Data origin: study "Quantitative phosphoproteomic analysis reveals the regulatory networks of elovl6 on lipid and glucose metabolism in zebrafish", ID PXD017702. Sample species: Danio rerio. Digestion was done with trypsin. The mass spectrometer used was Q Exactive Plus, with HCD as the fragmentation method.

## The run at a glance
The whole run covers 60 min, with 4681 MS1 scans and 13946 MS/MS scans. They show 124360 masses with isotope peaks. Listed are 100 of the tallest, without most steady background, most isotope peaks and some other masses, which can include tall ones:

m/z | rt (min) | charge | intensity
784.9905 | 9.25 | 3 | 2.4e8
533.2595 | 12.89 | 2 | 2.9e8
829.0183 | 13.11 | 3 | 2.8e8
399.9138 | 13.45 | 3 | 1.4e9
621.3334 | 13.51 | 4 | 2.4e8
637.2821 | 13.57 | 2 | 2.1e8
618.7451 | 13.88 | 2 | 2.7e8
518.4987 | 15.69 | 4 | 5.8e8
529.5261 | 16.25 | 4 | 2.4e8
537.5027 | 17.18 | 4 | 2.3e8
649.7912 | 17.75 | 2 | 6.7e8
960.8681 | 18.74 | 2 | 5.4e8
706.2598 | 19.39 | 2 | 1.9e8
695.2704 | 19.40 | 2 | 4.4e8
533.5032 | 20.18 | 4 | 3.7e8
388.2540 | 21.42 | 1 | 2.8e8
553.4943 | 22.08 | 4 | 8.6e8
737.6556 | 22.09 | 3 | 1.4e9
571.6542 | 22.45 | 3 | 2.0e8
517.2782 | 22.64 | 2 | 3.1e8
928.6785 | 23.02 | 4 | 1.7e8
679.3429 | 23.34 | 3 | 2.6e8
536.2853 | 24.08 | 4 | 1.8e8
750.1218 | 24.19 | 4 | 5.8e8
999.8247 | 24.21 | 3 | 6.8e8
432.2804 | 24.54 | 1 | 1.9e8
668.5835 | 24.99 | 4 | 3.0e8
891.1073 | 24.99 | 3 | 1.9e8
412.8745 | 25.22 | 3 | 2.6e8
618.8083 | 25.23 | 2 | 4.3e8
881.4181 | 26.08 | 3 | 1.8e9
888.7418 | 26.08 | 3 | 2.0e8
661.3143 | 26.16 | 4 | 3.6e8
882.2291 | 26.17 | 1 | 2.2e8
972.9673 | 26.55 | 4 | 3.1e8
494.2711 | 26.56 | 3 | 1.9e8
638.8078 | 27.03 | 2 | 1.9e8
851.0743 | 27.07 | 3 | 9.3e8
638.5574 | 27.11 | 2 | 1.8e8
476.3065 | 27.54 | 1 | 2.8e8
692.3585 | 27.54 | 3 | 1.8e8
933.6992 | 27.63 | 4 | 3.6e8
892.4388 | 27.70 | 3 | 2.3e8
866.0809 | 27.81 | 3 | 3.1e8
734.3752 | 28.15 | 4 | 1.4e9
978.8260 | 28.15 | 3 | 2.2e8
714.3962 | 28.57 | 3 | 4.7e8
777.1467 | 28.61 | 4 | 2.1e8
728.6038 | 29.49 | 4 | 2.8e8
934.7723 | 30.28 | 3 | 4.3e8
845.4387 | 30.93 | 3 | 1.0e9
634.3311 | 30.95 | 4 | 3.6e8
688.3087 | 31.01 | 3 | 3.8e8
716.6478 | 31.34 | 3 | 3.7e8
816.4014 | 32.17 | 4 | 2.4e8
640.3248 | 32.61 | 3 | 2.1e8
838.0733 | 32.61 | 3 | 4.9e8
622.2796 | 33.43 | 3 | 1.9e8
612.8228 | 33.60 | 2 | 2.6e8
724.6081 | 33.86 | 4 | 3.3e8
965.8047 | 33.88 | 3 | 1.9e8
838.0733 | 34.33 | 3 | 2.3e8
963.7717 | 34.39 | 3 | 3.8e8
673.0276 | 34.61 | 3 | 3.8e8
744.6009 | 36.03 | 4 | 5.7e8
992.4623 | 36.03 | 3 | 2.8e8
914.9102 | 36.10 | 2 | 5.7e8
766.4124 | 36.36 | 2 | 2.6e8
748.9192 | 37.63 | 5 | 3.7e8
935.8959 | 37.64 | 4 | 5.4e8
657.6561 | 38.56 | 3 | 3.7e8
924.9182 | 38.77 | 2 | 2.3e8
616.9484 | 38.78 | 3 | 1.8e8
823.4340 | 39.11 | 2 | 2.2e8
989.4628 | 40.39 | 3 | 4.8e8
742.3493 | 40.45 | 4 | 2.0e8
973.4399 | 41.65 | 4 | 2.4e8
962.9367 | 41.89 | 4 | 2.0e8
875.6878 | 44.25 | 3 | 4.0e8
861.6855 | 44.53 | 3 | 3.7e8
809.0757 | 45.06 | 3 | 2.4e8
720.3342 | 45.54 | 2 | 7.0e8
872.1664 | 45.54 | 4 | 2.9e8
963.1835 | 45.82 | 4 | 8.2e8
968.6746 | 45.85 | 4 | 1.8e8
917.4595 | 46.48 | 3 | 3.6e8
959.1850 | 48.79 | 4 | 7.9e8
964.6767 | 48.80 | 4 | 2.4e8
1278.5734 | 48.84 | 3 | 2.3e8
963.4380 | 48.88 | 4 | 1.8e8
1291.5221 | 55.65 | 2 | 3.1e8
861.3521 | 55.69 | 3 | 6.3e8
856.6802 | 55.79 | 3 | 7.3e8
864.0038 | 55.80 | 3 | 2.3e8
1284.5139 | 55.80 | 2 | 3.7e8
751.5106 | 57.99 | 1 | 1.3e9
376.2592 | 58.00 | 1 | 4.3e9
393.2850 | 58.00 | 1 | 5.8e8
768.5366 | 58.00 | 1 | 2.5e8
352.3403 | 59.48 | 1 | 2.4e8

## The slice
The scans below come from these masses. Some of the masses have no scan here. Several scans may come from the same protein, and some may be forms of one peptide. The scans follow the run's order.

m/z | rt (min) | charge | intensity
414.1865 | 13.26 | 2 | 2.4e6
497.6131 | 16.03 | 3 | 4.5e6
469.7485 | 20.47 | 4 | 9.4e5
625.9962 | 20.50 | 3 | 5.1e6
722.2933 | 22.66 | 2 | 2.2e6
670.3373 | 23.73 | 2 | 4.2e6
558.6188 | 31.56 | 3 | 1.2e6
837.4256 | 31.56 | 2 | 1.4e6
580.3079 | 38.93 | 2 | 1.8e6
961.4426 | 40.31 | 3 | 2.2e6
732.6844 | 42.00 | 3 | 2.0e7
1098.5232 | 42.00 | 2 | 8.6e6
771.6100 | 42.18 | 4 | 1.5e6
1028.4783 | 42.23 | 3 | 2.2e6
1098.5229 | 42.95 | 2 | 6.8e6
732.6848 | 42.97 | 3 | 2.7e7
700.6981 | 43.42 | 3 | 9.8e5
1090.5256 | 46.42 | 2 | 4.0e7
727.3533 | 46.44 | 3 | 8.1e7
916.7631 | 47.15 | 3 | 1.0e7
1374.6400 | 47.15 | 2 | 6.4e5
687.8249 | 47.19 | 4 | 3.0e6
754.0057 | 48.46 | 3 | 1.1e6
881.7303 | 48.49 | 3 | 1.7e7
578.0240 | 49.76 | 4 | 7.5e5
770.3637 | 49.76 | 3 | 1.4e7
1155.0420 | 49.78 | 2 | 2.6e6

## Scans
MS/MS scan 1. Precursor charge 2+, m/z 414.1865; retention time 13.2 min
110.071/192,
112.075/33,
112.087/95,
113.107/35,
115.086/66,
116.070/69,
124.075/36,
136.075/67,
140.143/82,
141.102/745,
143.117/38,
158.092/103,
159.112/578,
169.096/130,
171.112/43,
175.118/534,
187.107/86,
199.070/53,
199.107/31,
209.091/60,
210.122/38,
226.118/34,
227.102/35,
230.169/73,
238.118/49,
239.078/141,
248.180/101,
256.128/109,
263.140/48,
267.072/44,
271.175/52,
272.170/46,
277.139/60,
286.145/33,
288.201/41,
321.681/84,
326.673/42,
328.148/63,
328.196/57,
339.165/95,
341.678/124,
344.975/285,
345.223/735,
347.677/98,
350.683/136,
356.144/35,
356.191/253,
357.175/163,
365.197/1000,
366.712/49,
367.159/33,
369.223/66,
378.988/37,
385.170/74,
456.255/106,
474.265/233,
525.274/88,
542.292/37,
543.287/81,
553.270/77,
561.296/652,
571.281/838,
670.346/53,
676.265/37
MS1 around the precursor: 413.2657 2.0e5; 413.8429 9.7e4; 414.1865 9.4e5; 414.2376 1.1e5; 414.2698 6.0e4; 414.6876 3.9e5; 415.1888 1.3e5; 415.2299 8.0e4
Annotation: -
Sequences that fit: no confident match

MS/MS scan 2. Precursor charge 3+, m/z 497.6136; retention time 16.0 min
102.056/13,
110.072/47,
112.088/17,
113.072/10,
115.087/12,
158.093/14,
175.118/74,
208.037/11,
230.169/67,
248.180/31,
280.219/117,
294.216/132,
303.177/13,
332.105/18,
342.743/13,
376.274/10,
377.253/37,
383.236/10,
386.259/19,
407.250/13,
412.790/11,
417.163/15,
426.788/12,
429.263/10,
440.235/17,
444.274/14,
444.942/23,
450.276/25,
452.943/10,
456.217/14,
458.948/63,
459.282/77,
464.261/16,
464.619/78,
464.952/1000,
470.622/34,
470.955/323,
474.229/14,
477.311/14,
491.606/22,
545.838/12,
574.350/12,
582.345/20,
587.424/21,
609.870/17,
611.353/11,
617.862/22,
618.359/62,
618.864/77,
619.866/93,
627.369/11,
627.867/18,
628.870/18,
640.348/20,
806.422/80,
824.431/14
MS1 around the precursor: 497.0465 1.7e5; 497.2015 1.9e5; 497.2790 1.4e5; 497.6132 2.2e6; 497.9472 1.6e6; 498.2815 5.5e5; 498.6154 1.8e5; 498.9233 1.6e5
Annotation:
  464.95 precursor-H3PO4^3
  294.22 b1^2
  806.42 y8-H3PO4
  175.12 y1
  230.17 tag ion
  110.07 imm H
  377.25 b3-H3PO4^2
  491.61 precursor-H2O^3
  587.42 b1
  640.35 y6
  609.87 b8-H3PO4^2
  112.09 imm R-NH3
  440.24 y4
  477.31 b5-H3PO4^2
  158.09 y1-NH3
  342.74 b2^2
  303.18 y3
  545.84 b6-H3PO4^2
  426.79 b4-H3PO4^2
  574.35 b7-H3PO4^2
Sequences that fit:
1) [TMT6plex]-K[TMT6plex]PS[Phospho]VTHGAR [firm, 99%]
Source protein: Mannosyl-oligosaccharide 1,2-alpha-mannosidase IA isoform X1 (LOC101882461, A0AC58HI94)

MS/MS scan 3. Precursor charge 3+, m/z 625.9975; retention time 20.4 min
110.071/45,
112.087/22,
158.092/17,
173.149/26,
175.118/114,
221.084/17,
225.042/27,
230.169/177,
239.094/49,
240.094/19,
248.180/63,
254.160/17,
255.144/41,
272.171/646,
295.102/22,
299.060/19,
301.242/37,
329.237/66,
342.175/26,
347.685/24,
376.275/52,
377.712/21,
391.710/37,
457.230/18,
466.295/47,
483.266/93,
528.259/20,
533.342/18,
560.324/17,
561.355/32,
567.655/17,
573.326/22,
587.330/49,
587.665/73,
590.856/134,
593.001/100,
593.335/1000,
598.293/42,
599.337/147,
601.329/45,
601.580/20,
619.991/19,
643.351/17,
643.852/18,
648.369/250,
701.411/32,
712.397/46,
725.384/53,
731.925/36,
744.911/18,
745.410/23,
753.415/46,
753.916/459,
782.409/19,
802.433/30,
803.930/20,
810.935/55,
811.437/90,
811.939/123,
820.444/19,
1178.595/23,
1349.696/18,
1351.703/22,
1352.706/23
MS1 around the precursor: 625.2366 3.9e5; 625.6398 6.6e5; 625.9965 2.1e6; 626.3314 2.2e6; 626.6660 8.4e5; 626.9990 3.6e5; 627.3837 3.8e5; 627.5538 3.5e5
Annotation:
  593.34 precursor-H3PO4^3
  272.17 y2
  753.92 b9-H3PO4^2
  648.37 b7^2
  230.17 tag ion
  590.86 b6^2
  175.12 y1
  483.27 y4-H3PO4
  329.24 b1
  725.38 y10-H3PO4^2
  466.30 b2
  712.40 b8^2
  110.07 imm H
  598.29 y5-H3PO4
  255.14 y2-NH3
  301.24 a1
  112.09 imm R-NH3
  619.99 precursor-H2O^3
  533.34 b5^2
  254.16 y2-H2O
  158.09 y1-NH3
Sequences that fit:
1) [TMT6plex]-VHIK[TMT6plex]EDDQT[Phospho]PR [firm, 99%]
Source protein: Aprataxin and PNK-like factor isoform X1 (aplf, A0AC58JG32)

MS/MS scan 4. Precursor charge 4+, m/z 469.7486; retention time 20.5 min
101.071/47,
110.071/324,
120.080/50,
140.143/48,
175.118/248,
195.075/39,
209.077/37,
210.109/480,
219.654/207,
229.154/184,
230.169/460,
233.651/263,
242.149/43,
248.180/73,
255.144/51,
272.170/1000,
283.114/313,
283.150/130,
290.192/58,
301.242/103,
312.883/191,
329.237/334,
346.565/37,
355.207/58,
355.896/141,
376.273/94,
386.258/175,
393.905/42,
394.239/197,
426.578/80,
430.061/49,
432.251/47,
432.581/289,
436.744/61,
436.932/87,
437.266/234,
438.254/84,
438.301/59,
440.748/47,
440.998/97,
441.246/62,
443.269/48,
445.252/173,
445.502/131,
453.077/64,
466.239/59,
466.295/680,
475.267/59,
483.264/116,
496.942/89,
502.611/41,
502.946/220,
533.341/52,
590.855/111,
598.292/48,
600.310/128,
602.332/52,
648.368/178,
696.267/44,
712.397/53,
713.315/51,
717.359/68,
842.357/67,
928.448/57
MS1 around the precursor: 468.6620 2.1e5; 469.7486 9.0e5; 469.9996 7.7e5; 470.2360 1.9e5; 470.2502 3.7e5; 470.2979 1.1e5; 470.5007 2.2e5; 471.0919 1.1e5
The same neutral mass as scan 3, at another charge and at about the same time. Shared peaks include that scan's b1, b2, b5^2, b6^2, b7^2, b8^2, y1 and y2.
Annotation:
  272.17 y2
  466.30 b2
  230.17 tag ion
  329.24 b1
  110.07 imm H
  432.58 b7^3
  233.65 b2^2
  175.12 y1
  394.24 b6^3
  312.88 b4^3
  648.37 b7^2
  445.25 precursor-H3PO4^4
  355.90 b5^3
  445.50 precursor-H3PO4^4 isotope
  600.31 y8-H3PO4^2
  483.26 y4-H3PO4
  590.86 b6^2
  301.24 a1
  717.36 internal-K[TMT6plex]EDD
  842.36 y7-H3PO4
  438.30 a2
  475.27 b8^3
  290.19 b3^2
  355.21 y3-H3PO4
  712.40 b8^2
  602.33 internal-K[TMT6plex]ED
  533.34 b5^2
  255.14 y2-NH3
  713.32 y6-H3PO4
  598.29 y5-H3PO4
  101.07 imm Q
  696.27 y5
Sequences that fit:
1) [TMT6plex]-VHIK[TMT6plex]EDDQT[Phospho]PR [firm, 99%]
Source protein: Aprataxin and PNK-like factor isoform X1 (aplf, A0AC58JG32)

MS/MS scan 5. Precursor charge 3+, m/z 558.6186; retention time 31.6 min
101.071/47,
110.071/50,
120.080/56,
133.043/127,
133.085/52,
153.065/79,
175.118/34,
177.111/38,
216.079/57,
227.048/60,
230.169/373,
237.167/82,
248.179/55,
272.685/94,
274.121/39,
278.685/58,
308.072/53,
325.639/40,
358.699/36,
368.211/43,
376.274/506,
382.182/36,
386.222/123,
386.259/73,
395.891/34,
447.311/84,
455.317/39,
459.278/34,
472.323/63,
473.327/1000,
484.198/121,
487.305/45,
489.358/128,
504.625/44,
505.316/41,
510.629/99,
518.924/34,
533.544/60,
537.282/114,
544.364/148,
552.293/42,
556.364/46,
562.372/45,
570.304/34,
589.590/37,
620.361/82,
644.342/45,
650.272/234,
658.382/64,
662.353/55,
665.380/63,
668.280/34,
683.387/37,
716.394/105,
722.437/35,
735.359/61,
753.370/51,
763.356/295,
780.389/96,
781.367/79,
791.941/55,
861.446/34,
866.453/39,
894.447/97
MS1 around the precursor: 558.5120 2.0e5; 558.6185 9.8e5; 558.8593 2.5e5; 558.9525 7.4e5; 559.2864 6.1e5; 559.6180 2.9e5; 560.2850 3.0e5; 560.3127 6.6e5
Annotation:
  473.33 y2
  376.27 y1
  230.17 tag ion
  763.36 b5-H2O
  650.27 b4-H2O
  133.04 imm C(cam)
  386.22 b2-H3PO4
  484.20 b2
  537.28 precursor-CH4SO^3
  716.39 y4-CH4SO
  894.45 b6
  780.39 y4
  620.36 y3
  237.17 y2^2
  781.37 b5
  308.07 internal-C[Carbamidomethyl]M[Oxidation]
  753.37 a5
  556.36 y3-CH4SO
  455.32 y2-H2O
  274.12 internal-IC[Carbamidomethyl]
  866.45 a6
  683.39 b5-H3PO4
  382.18 y4-NH3^2
  668.28 b4
  570.30 b4-H3PO4
Sequences that fit:
1) [TMT6plex]-SS[Phospho]PSIIC[Carbamidomethyl]M[Oxidation]PK[TMT6plex] [good, 90%]
2) [TMT6plex]-S[Phospho]SPSIIC[Carbamidomethyl]M[Oxidation]PK[TMT6plex] [speculative, 10%]
Too few site-determining ions to place the modification firmly.
Source protein: CCR4-NOT transcription complex subunit 2 (cnot2, A0A8M2BA34)

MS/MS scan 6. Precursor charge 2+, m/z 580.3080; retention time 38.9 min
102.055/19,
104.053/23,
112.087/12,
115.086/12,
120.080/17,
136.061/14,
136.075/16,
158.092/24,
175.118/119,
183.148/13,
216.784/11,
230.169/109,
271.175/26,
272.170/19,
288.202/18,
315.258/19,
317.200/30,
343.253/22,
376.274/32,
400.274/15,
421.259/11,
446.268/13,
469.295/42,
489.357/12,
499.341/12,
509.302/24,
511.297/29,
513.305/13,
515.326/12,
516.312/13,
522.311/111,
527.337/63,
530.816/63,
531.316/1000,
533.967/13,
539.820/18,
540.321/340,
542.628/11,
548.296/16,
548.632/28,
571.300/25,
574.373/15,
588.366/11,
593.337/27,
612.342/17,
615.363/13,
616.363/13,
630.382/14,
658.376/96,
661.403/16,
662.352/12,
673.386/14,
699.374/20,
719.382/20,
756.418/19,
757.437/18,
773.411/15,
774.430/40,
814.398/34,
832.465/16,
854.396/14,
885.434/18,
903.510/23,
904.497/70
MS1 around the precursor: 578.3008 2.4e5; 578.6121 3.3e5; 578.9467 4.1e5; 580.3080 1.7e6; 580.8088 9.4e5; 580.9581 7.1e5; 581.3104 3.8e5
Annotation:
  531.32 precursor-H3PO4^2
  175.12 y1
  230.17 tag ion
  469.30 b3-H3PO4
  774.43 b6-H3PO4
  593.34 y5
  271.18 y2-NH3
  571.30 precursor-H2O^2
  158.09 y1-NH3
  343.25 b1
  719.38 y7-H3PO4
  315.26 a1
  288.20 y2
  120.08 imm F
  400.27 b2
  673.39 b5-H3PO4
  854.40 b6-H2O
  616.36 b4-H3PO4
  446.27 y4
  112.09 imm R-NH3
Sequences that fit:
1) [TMT6plex]-LGS[Phospho]FGTIR [firm, 98%]
Source protein: Filamin-C isoform X1 (flnca, A0AC58IZ27)

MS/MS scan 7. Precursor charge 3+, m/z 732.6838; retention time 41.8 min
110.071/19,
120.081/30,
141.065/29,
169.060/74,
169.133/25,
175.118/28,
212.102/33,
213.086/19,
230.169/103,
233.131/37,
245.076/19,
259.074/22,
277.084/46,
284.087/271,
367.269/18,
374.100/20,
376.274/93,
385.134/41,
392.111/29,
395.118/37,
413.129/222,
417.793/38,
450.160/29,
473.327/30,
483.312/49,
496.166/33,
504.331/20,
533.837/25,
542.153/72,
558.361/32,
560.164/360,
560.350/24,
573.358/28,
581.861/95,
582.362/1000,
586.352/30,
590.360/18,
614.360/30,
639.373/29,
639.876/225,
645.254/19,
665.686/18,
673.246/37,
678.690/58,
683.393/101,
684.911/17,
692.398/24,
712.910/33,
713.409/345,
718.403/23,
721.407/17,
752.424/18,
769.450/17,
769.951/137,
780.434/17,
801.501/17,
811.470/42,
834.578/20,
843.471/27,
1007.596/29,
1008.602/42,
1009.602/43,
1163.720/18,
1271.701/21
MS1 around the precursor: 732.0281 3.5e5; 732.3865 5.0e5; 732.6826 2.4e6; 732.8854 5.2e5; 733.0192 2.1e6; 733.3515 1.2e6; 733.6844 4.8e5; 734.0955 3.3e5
Annotation:
  582.36 y6^2
  560.16 b5-H3PO4
  713.41 y8^2
  284.09 b3-H3PO4
  639.88 y7^2
  413.13 b4-H3PO4
  769.95 y9^2
  230.17 tag ion
  376.27 y1
  169.06 b2-H3PO4
  483.31 y4^2
  277.08 internal-EM[Oxidation]
  811.47 y10-CH4SO^2
  417.79 y3^2
  673.25 b6-H3PO4
  120.08 imm F
  392.11 internal-DEM[Oxidation]
  573.36 y6-H2O^2
  843.47 y10^2
  533.84 y5^2
  259.07 internal-EM[Oxidation]-H2O
  834.58 y3
  374.10 internal-DEM[Oxidation]-H2O
  213.09 internal-DP
  245.08 internal-DE
  367.27 y2^2
  1163.72 y6
Sequences that fit:
1) [Acetyl]-S[Phospho]GDEM[Oxidation]IFDPTMTK[TMT6plex]K[TMT6plex] [firm, 99%]
Source protein: Eukaryotic translation initiation factor 2 subunit 2 (eif2s2, Q6NY78)

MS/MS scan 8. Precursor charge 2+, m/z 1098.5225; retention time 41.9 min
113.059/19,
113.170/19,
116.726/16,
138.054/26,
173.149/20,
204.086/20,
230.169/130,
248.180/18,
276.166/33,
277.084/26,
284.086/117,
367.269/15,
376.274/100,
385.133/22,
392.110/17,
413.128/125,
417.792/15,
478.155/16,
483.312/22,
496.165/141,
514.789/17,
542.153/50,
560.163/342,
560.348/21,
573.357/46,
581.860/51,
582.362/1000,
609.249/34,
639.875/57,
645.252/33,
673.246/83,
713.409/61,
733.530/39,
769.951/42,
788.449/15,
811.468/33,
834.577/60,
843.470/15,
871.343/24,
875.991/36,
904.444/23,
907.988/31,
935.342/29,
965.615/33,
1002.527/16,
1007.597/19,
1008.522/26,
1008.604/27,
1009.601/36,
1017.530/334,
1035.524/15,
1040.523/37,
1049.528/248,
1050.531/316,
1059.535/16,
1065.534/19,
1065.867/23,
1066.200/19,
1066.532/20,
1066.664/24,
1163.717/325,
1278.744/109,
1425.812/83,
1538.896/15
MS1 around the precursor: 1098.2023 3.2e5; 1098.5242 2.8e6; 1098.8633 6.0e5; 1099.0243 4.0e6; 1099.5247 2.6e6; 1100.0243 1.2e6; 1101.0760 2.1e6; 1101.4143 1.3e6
The same neutral mass as scan 7, at another charge and at about the same time. Shared peaks include scan 7's y1, y3, y6, y7^2, y8^2, y9^2 and y10^2.
Annotation:
  560.16 b5-H3PO4
  1163.72 y6
  1049.53 precursor-H3PO4^2
  230.17 tag ion
  413.13 b4-H3PO4
  284.09 b3-H3PO4
  1278.74 y7
  376.27 y1
  673.25 b6-H3PO4
  1425.81 y8
  713.41 y8^2
  834.58 y3
  639.88 y7^2
  769.95 y9^2
  733.53 y2
  875.99 y11-CH4SO^2
  811.47 y10-CH4SO^2
  965.62 y4
  907.99 y11^2
  935.34 b8-H3PO4
  277.08 internal-EM[Oxidation]
  1066.66 y5
  392.11 internal-DEM[Oxidation]
  1538.90 y9
  788.45 internal-PTMTK[TMT6plex]
  843.47 y10^2
Sequences that fit:
1) [Acetyl]-S[Phospho]GDEM[Oxidation]IFDPTMTK[TMT6plex]K[TMT6plex] [firm, 99%]
Source protein: Eukaryotic translation initiation factor 2 subunit 2 (eif2s2, Q6NY78)

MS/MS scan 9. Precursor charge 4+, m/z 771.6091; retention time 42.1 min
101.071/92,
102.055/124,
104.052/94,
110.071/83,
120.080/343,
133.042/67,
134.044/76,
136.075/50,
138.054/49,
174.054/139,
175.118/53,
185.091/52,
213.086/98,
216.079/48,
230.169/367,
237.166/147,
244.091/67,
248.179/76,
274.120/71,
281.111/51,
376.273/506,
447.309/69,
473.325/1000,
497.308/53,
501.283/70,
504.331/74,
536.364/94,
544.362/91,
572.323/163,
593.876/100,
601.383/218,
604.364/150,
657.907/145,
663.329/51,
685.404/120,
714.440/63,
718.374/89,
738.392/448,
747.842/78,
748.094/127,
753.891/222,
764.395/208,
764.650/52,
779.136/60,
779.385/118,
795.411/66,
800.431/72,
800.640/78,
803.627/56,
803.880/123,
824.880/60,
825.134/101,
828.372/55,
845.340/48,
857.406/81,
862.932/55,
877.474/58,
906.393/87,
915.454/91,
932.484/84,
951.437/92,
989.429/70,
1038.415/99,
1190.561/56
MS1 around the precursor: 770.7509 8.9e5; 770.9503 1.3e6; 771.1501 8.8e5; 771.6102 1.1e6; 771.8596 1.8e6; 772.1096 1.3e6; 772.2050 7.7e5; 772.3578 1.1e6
Against scan 5, this peptide measures about 1409.57 Da heavier. Shared peaks include that scan's y1, y2 and y2^2.
Annotation:
  473.33 y2
  376.27 y1
  230.17 tag ion
  764.40 y4
  604.36 y3
  237.17 y2^2
  779.39 b14-H3PO4^2
  1038.42 b18-H2O^2
  104.05 imm M
  951.44 b8
  906.39 b16-H3PO4^2
  133.04 imm C(cam)
  877.47 y5
  1190.56 b11-H3PO4
  828.37 b14^2
  663.33 b4
Sequences that fit:
1) [TMT6plex]-TNSMGSSGLGS[Phospho]PNRSS[Phospho]PSIIC[Carbamidomethyl]MPK[TMT6plex] [tentative, 60%]
2) [TMT6plex]-TNSMGSSGLGS[Phospho]PNRS[Phospho]SPSIIC[Carbamidomethyl]MPK[TMT6plex] [speculative, 15%]
Too few site-determining ions to place the modification firmly.
Source protein: CCR4-NOT transcription complex subunit 2 (cnot2, A0A8M2BA34), if the peptide is right

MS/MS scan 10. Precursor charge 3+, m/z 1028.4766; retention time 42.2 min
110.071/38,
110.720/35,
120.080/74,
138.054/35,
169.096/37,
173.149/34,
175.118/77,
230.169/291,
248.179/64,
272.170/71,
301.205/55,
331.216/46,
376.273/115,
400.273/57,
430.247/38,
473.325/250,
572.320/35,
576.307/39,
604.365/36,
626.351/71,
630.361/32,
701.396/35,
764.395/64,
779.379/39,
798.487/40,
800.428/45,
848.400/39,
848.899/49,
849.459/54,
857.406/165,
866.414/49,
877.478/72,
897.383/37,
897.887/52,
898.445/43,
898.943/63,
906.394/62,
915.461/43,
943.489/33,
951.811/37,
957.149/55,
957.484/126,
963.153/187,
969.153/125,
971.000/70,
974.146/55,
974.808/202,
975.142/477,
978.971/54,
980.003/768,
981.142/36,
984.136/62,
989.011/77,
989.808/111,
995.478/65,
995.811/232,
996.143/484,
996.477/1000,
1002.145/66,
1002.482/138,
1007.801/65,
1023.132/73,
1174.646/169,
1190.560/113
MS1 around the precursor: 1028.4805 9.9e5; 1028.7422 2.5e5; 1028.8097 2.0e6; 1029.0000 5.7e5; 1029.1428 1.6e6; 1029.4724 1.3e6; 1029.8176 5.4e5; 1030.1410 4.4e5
Annotation:
  996.48 precursor-H3PO4^3 2nd isotope
  996.14 precursor-H3PO4^3 isotope
  230.17 tag ion
  473.33 y2
  995.81 precursor-H3PO4^3
  1174.65 y8
  376.27 y1
  1190.56 b11-H3PO4
  877.48 y5
  764.40 y4
  898.94 y13^2 isotope
  906.39 b16-H3PO4^2
  331.22 b1
  898.45 y13^2
  779.38 b14-H3PO4^2
  604.37 y3
Sequences that fit:
1) [TMT6plex]-TNS[Phospho]MGSSGLGSPNRSS[Phospho]PSIIC[Carbamidomethyl]MPK[TMT6plex] [speculative, 25%]
2) [TMT6plex]-TNSMGS[Phospho]SGLGSPNRSS[Phospho]PSIIC[Carbamidomethyl]MPK[TMT6plex] [speculative, 20%]
3) [TMT6plex]-TNSMGSSGLGS[Phospho]PNRSS[Phospho]PSIIC[Carbamidomethyl]MPK[TMT6plex] [speculative, 15%]
4) [TMT6plex]-TNSMGSS[Phospho]GLGSPNRSS[Phospho]PSIIC[Carbamidomethyl]MPK[TMT6plex] [speculative, 10%]
Too few site-determining ions to place the modification firmly.
Source protein: CCR4-NOT transcription complex subunit 2 (cnot2, A0A8M2BA34), if the peptide is right

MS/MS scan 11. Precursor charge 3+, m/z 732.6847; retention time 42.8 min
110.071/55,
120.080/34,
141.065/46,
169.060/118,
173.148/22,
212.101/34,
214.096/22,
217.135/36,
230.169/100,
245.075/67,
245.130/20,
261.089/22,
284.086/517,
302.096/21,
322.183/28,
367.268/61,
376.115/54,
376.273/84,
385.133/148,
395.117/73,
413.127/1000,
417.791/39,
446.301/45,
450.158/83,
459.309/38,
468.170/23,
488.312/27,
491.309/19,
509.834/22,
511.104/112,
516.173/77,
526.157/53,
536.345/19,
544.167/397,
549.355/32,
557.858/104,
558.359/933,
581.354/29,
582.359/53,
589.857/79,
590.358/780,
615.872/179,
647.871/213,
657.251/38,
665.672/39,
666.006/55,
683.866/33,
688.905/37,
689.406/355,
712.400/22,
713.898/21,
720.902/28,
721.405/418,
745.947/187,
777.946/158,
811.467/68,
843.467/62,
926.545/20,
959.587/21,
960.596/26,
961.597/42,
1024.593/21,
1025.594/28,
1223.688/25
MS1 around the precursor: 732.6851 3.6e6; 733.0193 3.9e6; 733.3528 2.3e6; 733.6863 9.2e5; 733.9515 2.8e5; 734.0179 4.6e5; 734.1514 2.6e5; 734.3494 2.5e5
Same precursor as scan 7. A modification may sit on another residue here, which would move the fragments between the two sites. Shared peaks include that scan's y1, y2^2, y3^2 and y10^2.
Annotation:
  413.13 b4-H3PO4
  558.36 y6-CH4SO^2
  590.36 y6^2
  284.09 b3-H3PO4
  721.41 y8^2
  544.17 b5-H3PO4
  689.41 y8-CH4SO^2
  647.87 y7^2
  745.95 y9-CH4SO^2
  615.87 y7-CH4SO^2
  777.95 y9^2
  169.06 b2-H3PO4
  511.10 b4
  230.17 tag ion
  376.27 y1
  811.47 y10-CH4SO^2
  245.08 internal-DE
  843.47 y10^2
  367.27 y2^2
  376.12 internal-DEM
  417.79 y3^2
  657.25 b6-H3PO4
  459.31 y4-CH4SO^2
  217.14 internal-MI-CO
  120.08 imm F
  581.35 y6-H2O^2
  261.09 internal-EM
  712.40 y8-H2O^2
  302.10 internal-GDE
  245.13 internal-MI
  491.31 y4^2
Sequences that fit:
1) [Acetyl]-S[Phospho]GDEMIFDPTM[Oxidation]TK[TMT6plex]K[TMT6plex] [firm, 99%]
Source protein: Eukaryotic translation initiation factor 2 subunit 2 (eif2s2, Q6NY78)

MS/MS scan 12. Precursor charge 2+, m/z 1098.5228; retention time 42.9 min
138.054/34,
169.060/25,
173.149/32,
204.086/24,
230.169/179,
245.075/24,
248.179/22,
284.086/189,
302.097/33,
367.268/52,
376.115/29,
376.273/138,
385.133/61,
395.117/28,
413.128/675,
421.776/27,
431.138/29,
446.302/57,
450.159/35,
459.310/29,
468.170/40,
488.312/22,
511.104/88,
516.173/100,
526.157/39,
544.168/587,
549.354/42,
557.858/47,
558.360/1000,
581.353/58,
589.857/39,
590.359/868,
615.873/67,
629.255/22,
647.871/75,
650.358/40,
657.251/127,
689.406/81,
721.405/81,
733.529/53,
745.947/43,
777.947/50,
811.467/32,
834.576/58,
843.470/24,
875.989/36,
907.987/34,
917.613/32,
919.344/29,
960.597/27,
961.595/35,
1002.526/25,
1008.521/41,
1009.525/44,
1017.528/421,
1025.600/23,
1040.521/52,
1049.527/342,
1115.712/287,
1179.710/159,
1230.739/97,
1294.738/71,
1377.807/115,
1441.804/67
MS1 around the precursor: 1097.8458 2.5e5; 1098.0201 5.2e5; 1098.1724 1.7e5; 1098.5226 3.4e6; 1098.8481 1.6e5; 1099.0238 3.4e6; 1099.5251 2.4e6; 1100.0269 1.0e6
Same precursor as scan 8. A modification may sit on another residue here, which would move the fragments between the two sites. Recurring here: that scan's y1, y2, y3, y10^2 and y11^2.
Annotation:
  413.13 b4-H3PO4
  544.17 b5-H3PO4
  1049.53 precursor-H3PO4^2
  1115.71 y6-CH4SO
  284.09 b3-H3PO4
  230.17 tag ion
  1179.71 y6
  376.27 y1
  657.25 b6-H3PO4
  1377.81 y8-CH4SO
  1230.74 y7-CH4SO
  511.10 b4
  689.41 y8-CH4SO^2
  721.41 y8^2
  647.87 y7^2
  1294.74 y7
  615.87 y7-CH4SO^2
  1441.80 y8
  834.58 y3
  733.53 y2
  777.95 y9^2
  745.95 y9-CH4SO^2
  875.99 y11-CH4SO^2
  907.99 y11^2
  302.10 internal-GDE
  917.61 y4-CH4SO
  811.47 y10-CH4SO^2
  376.12 internal-DEM
  919.34 b8-H3PO4
  169.06 b2-H3PO4
  843.47 y10^2
Sequences that fit:
1) [Acetyl]-S[Phospho]GDEMIFDPTM[Oxidation]TK[TMT6plex]K[TMT6plex] [firm, 99%]
Source protein: Eukaryotic translation initiation factor 2 subunit 2 (eif2s2, Q6NY78)

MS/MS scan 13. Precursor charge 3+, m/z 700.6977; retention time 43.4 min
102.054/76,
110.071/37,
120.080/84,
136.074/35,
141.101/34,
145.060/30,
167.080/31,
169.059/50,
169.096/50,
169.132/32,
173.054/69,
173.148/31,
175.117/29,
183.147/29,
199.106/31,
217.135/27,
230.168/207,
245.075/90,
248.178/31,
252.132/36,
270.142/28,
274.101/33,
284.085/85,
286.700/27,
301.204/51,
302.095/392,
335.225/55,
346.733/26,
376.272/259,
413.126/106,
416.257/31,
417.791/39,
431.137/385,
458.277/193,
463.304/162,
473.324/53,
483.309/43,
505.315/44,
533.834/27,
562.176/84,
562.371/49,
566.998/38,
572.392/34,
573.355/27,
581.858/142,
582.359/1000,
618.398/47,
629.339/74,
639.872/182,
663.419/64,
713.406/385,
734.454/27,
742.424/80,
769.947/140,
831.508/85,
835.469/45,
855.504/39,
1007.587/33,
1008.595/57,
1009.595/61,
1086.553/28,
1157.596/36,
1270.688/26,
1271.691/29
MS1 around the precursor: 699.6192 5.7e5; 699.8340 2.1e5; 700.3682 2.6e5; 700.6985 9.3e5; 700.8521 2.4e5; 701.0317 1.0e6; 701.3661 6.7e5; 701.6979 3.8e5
Relative to scan 7, the neutral mass is about 95.96 Da lighter. Shared peaks include that scan's y1, y3^2, y4^2, y5^2, y6^2, y7^2, y8^2 and y9^2.
Annotation:
  582.36 y6^2
  302.10 b3
  431.14 b4
  713.41 y8^2
  376.27 y1
  230.17 tag ion
  639.87 y7^2
  769.95 y9^2
  413.13 b4-H2O
  245.08 internal-DE
  284.09 b3-H2O
  120.08 imm F
  562.18 b5
  102.05 a1
  173.05 internal-GD
  169.06 b2-H2O
  835.47 y10^2
  483.31 y4^2
  417.79 y3^2
  274.10 a3
  199.11 internal-PT
  145.06 internal-GD-CO
  533.83 y5^2
  573.36 y6-H2O^2
Sequences that fit:
1) [Acetyl]-SGDEMIFDPTMTK[TMT6plex]K[TMT6plex] [firm, 99%]
Source protein: Eukaryotic translation initiation factor 2 subunit 2 (eif2s2, Q6NY78)

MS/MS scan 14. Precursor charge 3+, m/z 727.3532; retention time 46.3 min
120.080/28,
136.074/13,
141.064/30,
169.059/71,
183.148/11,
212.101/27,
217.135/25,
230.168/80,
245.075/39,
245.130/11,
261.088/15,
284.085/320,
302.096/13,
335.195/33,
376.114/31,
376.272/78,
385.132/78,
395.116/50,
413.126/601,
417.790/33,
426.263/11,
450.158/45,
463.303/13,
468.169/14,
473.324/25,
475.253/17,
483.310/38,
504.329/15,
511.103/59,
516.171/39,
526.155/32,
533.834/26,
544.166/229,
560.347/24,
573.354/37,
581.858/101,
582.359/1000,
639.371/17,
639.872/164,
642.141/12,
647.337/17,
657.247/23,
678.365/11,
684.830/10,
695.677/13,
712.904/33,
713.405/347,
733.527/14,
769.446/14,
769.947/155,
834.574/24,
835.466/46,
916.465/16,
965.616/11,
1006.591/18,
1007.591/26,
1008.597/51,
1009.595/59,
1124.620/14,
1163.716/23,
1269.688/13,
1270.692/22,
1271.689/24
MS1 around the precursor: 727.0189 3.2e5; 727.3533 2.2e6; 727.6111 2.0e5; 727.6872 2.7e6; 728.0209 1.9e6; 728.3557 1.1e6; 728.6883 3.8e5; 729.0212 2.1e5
Relative to scan 7, the neutral mass is about 15.99 Da lighter. The peaks in common include scan 7's y3^2, y4^2, y5^2, y6, y6^2, y7^2, y8^2 and y9^2. Shifted by that mass, divided by the ion's charge: that scan's y10^2 to 835.47.
Annotation:
  582.36 y6^2
  413.13 b4-H3PO4
  713.41 y8^2
  284.09 b3-H3PO4
  544.17 b5-H3PO4
  639.87 y7^2
  769.95 y9^2
  230.17 tag ion
  376.27 y1
  169.06 b2-H3PO4
  511.10 b4
  835.47 y10^2
  245.08 internal-DE
  483.31 y4^2
  573.35 y6-H2O^2
  417.79 y3^2
  376.11 internal-DEM
  120.08 imm F
  533.83 y5^2
  217.14 internal-MI-CO
  834.57 y3
  1163.72 y6
  657.25 b6-H3PO4
  261.09 internal-EM
  733.53 y2
  302.10 internal-GDE
  642.14 b5
  965.62 y4
  245.13 internal-MI
Sequences that fit:
1) [Acetyl]-S[Phospho]GDEMIFDPTMTK[TMT6plex]K[TMT6plex] [firm, 99%]
Source protein: Eukaryotic translation initiation factor 2 subunit 2 (eif2s2, Q6NY78)

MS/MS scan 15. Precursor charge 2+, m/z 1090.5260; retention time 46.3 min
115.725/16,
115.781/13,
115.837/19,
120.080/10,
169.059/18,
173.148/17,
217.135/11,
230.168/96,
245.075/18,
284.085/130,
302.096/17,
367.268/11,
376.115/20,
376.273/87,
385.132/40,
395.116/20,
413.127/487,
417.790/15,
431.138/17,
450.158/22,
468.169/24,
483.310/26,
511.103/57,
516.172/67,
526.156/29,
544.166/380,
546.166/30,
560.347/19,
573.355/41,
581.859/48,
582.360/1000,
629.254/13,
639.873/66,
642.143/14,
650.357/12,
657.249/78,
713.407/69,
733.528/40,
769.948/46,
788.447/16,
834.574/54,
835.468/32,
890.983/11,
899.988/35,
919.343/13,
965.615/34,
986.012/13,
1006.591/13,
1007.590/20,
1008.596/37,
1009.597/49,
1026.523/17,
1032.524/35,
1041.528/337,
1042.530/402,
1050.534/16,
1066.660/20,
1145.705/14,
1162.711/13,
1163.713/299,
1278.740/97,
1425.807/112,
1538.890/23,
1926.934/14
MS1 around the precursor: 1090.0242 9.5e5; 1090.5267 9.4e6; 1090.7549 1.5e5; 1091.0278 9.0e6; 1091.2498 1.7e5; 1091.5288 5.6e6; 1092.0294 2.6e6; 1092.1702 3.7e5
The same neutral mass as scan 14, in a different charge state and at about the same time. The peaks in common include that scan's y2, y3, y4, y6, y7^2, y8^2, y9^2 and y10^2.
Annotation:
  413.13 b4-H3PO4
  544.17 b5-H3PO4
  1041.53 precursor-H3PO4^2
  1163.71 y6
  284.09 b3-H3PO4
  1425.81 y8
  1278.74 y7
  230.17 tag ion
  376.27 y1
  657.25 b6-H3PO4
  713.41 y8^2
  639.87 y7^2
  511.10 b4
  834.57 y3
  769.95 y9^2
  733.53 y2
  899.99 y11^2
  965.62 y4
  835.47 y10^2
  1538.89 y9
  376.12 internal-DEM
  1066.66 y5
  245.08 internal-DE
  169.06 b2-H3PO4
  302.10 internal-GDE
  788.45 internal-PTMTK[TMT6plex]
  1145.71 y6-H2O
  642.14 b5
  986.01 y13^2
  919.34 b8-H3PO4
  890.98 y11-H2O^2
  120.08 imm F
Sequences that fit:
1) [Acetyl]-S[Phospho]GDEMIFDPTMTK[TMT6plex]K[TMT6plex] [firm, 99%]
Source protein: Eukaryotic translation initiation factor 2 subunit 2 (eif2s2, Q6NY78)

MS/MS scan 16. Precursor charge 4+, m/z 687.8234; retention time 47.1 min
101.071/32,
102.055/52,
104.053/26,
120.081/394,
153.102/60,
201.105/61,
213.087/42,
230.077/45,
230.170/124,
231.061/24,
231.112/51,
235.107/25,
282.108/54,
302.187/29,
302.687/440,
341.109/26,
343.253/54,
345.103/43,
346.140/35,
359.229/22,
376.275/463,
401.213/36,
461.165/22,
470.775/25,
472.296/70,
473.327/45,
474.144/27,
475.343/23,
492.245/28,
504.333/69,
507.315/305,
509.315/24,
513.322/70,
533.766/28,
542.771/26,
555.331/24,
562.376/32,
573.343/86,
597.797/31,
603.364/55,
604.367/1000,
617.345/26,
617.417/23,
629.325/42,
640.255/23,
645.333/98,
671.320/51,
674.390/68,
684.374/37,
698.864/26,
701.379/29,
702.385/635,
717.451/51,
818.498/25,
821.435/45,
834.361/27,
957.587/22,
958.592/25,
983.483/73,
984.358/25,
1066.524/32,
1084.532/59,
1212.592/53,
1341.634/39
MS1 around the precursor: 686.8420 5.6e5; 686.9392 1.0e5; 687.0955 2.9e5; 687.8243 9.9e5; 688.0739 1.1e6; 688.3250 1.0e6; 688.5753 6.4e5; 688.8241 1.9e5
Annotation:
  604.37 y3
  702.39 b4
  376.28 y1
  302.69 y3^2
  120.08 imm F
  507.32 y2
  230.17 tag ion
  573.34 b3
  983.48 b7-H3PO4
  472.30 b2
  674.39 a4
  1084.53 b8-H3PO4
  343.25 b1
  1212.59 b9-H3PO4
  102.06 imm E
  717.45 y4
  230.08 internal-ND
  345.10 internal-NDD
  1341.63 b10-H3PO4
  684.37 b4-H2O
  101.07 imm Q
  474.14 internal-ENDD
  104.05 imm M
  818.50 y5
  231.06 internal-DD
  555.33 b3-H2O
  359.23 y4^2
Sequences that fit:
1) [TMT6plex]-IETEPS[Phospho]DTQENDDFTLPMK[TMT6plex] [good, 95%]
Source protein: Eukaryotic translation initiation factor 2 subunit 2 (eif2s2, Q6NY78)

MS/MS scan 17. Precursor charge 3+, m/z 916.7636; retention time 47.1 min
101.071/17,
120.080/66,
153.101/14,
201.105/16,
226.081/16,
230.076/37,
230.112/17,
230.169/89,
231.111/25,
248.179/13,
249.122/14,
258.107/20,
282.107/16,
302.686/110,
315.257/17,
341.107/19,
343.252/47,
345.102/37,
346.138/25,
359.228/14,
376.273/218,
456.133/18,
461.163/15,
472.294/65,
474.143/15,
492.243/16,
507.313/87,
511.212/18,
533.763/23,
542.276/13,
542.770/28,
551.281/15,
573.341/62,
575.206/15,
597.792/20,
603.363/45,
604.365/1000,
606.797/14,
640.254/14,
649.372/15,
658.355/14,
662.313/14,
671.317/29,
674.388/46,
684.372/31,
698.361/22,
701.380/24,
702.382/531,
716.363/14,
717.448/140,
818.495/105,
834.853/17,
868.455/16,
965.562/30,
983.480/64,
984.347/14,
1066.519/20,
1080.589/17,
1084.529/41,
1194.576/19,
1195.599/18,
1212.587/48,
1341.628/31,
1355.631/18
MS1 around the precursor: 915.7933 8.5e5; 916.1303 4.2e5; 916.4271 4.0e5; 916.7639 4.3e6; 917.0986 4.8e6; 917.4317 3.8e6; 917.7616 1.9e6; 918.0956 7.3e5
The same neutral mass as scan 16, at another charge and at about the same time. Recurring here: scan 16's b4, y1, y2, y3, y3^2, y4, y4^2 and y5.
Annotation:
  604.37 y3
  702.38 b4
  376.27 y1
  717.45 y4
  302.69 y3^2
  818.50 y5
  230.17 tag ion
  507.31 y2
  120.08 imm F
  472.29 b2
  983.48 b7-H3PO4
  573.34 b3
  1212.59 b9-H3PO4
  343.25 b1
  674.39 a4
  1084.53 b8-H3PO4
  230.08 internal-ND
  345.10 internal-NDD
  1341.63 b10-H3PO4
  684.37 b4-H2O
  965.56 y6
  231.11 internal-FT-H2O
  258.11 internal-QE
  315.26 a1
  101.07 imm Q
  1080.59 y7
  230.11 internal-TQ
  868.46 b6-H3PO4
  474.14 internal-ENDD
  249.12 internal-FT
  359.23 y4^2
Sequences that fit:
1) [TMT6plex]-IETEPS[Phospho]DTQENDDFTLPMK[TMT6plex] [good, 95%]
Source protein: Eukaryotic translation initiation factor 2 subunit 2 (eif2s2, Q6NY78)

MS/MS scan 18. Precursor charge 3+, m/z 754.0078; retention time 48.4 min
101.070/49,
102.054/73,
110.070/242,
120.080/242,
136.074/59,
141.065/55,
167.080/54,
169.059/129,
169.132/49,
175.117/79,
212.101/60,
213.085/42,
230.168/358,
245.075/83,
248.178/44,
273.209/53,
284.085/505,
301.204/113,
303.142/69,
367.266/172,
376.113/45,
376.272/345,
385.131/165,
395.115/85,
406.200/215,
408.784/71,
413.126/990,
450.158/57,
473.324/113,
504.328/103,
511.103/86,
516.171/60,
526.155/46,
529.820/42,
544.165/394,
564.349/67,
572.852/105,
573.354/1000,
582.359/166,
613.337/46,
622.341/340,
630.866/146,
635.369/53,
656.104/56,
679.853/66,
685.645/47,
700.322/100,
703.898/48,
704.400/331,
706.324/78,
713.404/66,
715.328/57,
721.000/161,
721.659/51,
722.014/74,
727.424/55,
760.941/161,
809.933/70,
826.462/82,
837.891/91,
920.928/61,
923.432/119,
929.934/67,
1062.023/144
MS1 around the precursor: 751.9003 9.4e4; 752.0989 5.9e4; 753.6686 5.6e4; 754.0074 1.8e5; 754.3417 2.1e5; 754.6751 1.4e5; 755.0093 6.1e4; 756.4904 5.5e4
Compared with scan 14, the neutral mass is about 79.96 Da heavier. Recurring here: that scan's b4 and y1. Shifted by that mass, divided by the ion's charge: that scan's y6^2 to 622.34, y7^2 to 679.85, y9^2 to 809.93.
Annotation:
  573.35 y6-H3PO4^2
  413.13 b4-H3PO4
  284.09 b3-H3PO4
  544.17 b5-H3PO4
  230.17 tag ion
  376.27 y1
  622.34 y6^2
  704.40 y8-H3PO4^2
  120.08 imm F
  367.27 y2^2
  760.94 y9-H3PO4^2
  630.87 y7-H3PO4^2
  169.06 b2-H3PO4
  511.10 b4
  245.08 internal-DE
  826.46 y10-H3PO4^2
  102.05 imm E
  408.78 y3-H3PO4^2
  809.93 y9^2
  679.85 y7^2
  613.34 y6-H2O^2
  376.11 internal-DEM
  213.09 internal-DP
Sequences that fit:
1) [Acetyl]-S[Phospho]GDEMIFDPTMT[Phospho]K[TMT6plex]K[TMT6plex] [fair, 80%]
2) [Acetyl]-S[Phospho]GDEMIFDPT[Phospho]MTK[TMT6plex]K[TMT6plex] [speculative, 20%]
Too few site-determining ions to place the modification firmly.
Source protein: Eukaryotic translation initiation factor 2 subunit 2 (eif2s2, Q6NY78)

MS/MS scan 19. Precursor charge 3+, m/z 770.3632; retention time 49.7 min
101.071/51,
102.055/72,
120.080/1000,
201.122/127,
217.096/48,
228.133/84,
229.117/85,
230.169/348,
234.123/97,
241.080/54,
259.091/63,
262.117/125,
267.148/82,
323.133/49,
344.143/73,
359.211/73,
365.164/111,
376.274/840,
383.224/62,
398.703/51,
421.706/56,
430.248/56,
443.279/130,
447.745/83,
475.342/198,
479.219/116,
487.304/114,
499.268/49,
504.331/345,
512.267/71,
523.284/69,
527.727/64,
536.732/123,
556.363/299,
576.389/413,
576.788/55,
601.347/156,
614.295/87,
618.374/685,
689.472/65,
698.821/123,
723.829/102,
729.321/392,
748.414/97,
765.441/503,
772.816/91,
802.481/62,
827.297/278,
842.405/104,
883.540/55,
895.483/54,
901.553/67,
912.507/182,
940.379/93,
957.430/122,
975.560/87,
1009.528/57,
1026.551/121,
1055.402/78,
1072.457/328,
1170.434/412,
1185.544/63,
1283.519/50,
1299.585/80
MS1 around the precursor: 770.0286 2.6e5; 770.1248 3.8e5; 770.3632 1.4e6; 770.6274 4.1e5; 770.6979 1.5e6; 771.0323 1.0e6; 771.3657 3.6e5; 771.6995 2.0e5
Annotation:
  120.08 imm F
  376.27 y1
  618.37 y3
  765.44 y4
  1170.43 b8
  729.32 b5-H3PO4
  230.17 tag ion
  504.33 y2
  1072.46 b8-H3PO4
  827.30 b5
  912.51 y5
  601.35 y3-NH3
  201.12 internal-DL-CO
  262.12 internal-NF
  957.43 b7-H3PO4
  1026.55 y6
  487.30 y2-NH3
  842.41 b6-H3PO4
  234.12 internal-NF-CO
  748.41 y4-NH3
  940.38 b6
  614.30 b4-H3PO4
  229.12 internal-DL
  228.13 internal-LN
  1299.59 b10-H3PO4
  1055.40 b7
  344.14 internal-DDL
  359.21 b1
  102.06 imm E
  1185.54 b9-H3PO4
  383.22 y4^2
  1009.53 y6-NH3
  430.25 b2
  895.48 y5-NH3
  101.07 imm Q
  1283.52 b9
  499.27 b3-H3PO4
Sequences that fit:
1) [TMT6plex]-EAS[Phospho]DDLDDLNFFNQK[TMT6plex] [firm, 99%]
Source protein: Eukaryotic translation initiation factor 2 subunit 2 (eif2s2, Q6NY78)

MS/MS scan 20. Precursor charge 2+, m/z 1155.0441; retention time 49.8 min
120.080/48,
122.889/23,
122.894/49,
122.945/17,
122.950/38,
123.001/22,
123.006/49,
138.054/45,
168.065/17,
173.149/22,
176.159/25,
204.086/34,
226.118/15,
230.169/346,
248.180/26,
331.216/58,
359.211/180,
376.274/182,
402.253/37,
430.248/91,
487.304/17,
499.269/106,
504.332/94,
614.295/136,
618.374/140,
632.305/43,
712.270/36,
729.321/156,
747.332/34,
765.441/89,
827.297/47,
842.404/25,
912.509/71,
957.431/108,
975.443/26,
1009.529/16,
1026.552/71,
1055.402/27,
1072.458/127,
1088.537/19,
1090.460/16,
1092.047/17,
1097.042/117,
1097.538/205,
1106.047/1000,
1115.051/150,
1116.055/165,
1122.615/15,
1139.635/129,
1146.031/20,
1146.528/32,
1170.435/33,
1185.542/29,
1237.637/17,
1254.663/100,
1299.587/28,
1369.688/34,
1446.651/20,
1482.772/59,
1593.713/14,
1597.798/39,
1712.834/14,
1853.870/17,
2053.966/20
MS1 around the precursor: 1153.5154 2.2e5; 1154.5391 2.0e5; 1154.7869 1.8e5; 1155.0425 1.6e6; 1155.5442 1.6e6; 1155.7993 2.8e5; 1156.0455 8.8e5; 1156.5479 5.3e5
The same neutral mass as scan 19, at another charge and at about the same time. The peaks in common include that scan's b7, b8, y1, y2, y3, y4, y5 and y6.
Annotation:
  1106.05 precursor-H3PO4^2
  230.17 tag ion
  376.27 y1
  359.21 b1
  729.32 b5-H3PO4
  618.37 y3
  614.30 b4-H3PO4
  1139.64 y7
  1072.46 b8-H3PO4
  957.43 b7-H3PO4
  499.27 b3-H3PO4
  1254.66 y8
  504.33 y2
  430.25 b2
  765.44 y4
  912.51 y5
  1026.55 y6
  1482.77 y10
  331.22 a1
  120.08 imm F
  827.30 b5
  1597.80 y11
  402.25 a2
  712.27 b4
  1369.69 y9
  1170.44 b8
  1146.53 precursor-NH3^2
  1185.54 b9-H3PO4
  1299.59 b10-H3PO4
  1055.40 b7
  842.40 b6-H3PO4
  1146.03 precursor-H2O^2
  1446.65 b11-H3PO4
  487.30 y2-NH3
  1237.64 y8-NH3
  1009.53 y6-NH3
  1122.62 y7-NH3
  1712.83 y12
  1593.71 b12-H3PO4
Sequences that fit:
1) [TMT6plex]-EAS[Phospho]DDLDDLNFFNQK[TMT6plex] [firm, 99%]
Source protein: Eukaryotic translation initiation factor 2 subunit 2 (eif2s2, Q6NY78)

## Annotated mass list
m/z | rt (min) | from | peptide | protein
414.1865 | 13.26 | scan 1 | no label | -
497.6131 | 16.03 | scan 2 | [TMT6plex]-K[TMT6plex]PS[Phospho]VTHGAR | Mannosyl-oligosaccharide 1,2-alpha-mannosidase IA isoform X1 (A0AC58HI94)
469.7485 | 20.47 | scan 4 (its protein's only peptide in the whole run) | [TMT6plex]-VHIK[TMT6plex]EDDQT[Phospho]PR | aplf (rests on one peptide)
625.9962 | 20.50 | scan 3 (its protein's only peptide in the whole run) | [TMT6plex]-VHIK[TMT6plex]EDDQT[Phospho]PR | aplf (rests on one peptide)
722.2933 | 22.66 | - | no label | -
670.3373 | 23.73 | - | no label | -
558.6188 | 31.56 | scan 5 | [TMT6plex]-SS[Phospho]PSIIC[Carbamidomethyl]M[Oxidation]PK[TMT6plex] (site uncertain) | cnot2
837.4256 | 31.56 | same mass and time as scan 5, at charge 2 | [TMT6plex]-SS[Phospho]PSIIC[Carbamidomethyl]M[Oxidation]PK[TMT6plex] (site uncertain) | cnot2
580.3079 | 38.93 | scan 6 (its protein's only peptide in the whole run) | [TMT6plex]-LGS[Phospho]FGTIR | flnca (rests on one peptide)
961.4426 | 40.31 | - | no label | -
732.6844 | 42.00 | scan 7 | [Acetyl]-S[Phospho]GDEM[Oxidation]IFDPTMTK[TMT6plex]K[TMT6plex] | eif2s2
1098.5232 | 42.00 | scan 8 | [Acetyl]-S[Phospho]GDEM[Oxidation]IFDPTMTK[TMT6plex]K[TMT6plex] | eif2s2
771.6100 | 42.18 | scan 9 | [TMT6plex]-TNSMGSSGLGS[Phospho]PNRSS[Phospho]PSIIC[Carbamidomethyl]MPK[TMT6plex] (uncertain) | cnot2, if the peptide is right
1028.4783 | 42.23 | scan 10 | [TMT6plex]-TNS[Phospho]MGSSGLGSPNRSS[Phospho]PSIIC[Carbamidomethyl]MPK[TMT6plex] (only a guess) | cnot2, if the peptide is right
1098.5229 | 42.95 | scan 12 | [Acetyl]-S[Phospho]GDEMIFDPTM[Oxidation]TK[TMT6plex]K[TMT6plex] | eif2s2
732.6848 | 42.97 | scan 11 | [Acetyl]-S[Phospho]GDEMIFDPTM[Oxidation]TK[TMT6plex]K[TMT6plex] | eif2s2
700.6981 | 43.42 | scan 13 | [Acetyl]-SGDEMIFDPTMTK[TMT6plex]K[TMT6plex] | eif2s2
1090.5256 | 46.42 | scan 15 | [Acetyl]-S[Phospho]GDEMIFDPTMTK[TMT6plex]K[TMT6plex] | eif2s2
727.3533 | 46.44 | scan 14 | [Acetyl]-S[Phospho]GDEMIFDPTMTK[TMT6plex]K[TMT6plex] | eif2s2
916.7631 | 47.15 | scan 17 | [TMT6plex]-IETEPS[Phospho]DTQENDDFTLPMK[TMT6plex] | eif2s2
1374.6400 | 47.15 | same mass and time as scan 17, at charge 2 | [TMT6plex]-IETEPS[Phospho]DTQENDDFTLPMK[TMT6plex] | eif2s2
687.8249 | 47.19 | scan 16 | [TMT6plex]-IETEPS[Phospho]DTQENDDFTLPMK[TMT6plex] | eif2s2
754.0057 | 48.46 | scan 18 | [Acetyl]-S[Phospho]GDEMIFDPTMT[Phospho]K[TMT6plex]K[TMT6plex] (site uncertain) | eif2s2
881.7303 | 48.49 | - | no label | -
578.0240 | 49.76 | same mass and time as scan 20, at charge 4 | [TMT6plex]-EAS[Phospho]DDLDDLNFFNQK[TMT6plex] | eif2s2
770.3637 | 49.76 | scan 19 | [TMT6plex]-EAS[Phospho]DDLDDLNFFNQK[TMT6plex] | eif2s2
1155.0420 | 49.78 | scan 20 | [TMT6plex]-EAS[Phospho]DDLDDLNFFNQK[TMT6plex] | eif2s2

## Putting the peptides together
- Scans 7, 8, 11, 12, 13, 14, 15, 16, 17, 18, 19 and 20: 3 peptides of Eukaryotic translation initiation factor 2 subunit 2 (eif2s2, Q6NY78). These scans cover residues 2-15, 65-79 and 102-120 of its 327 residues.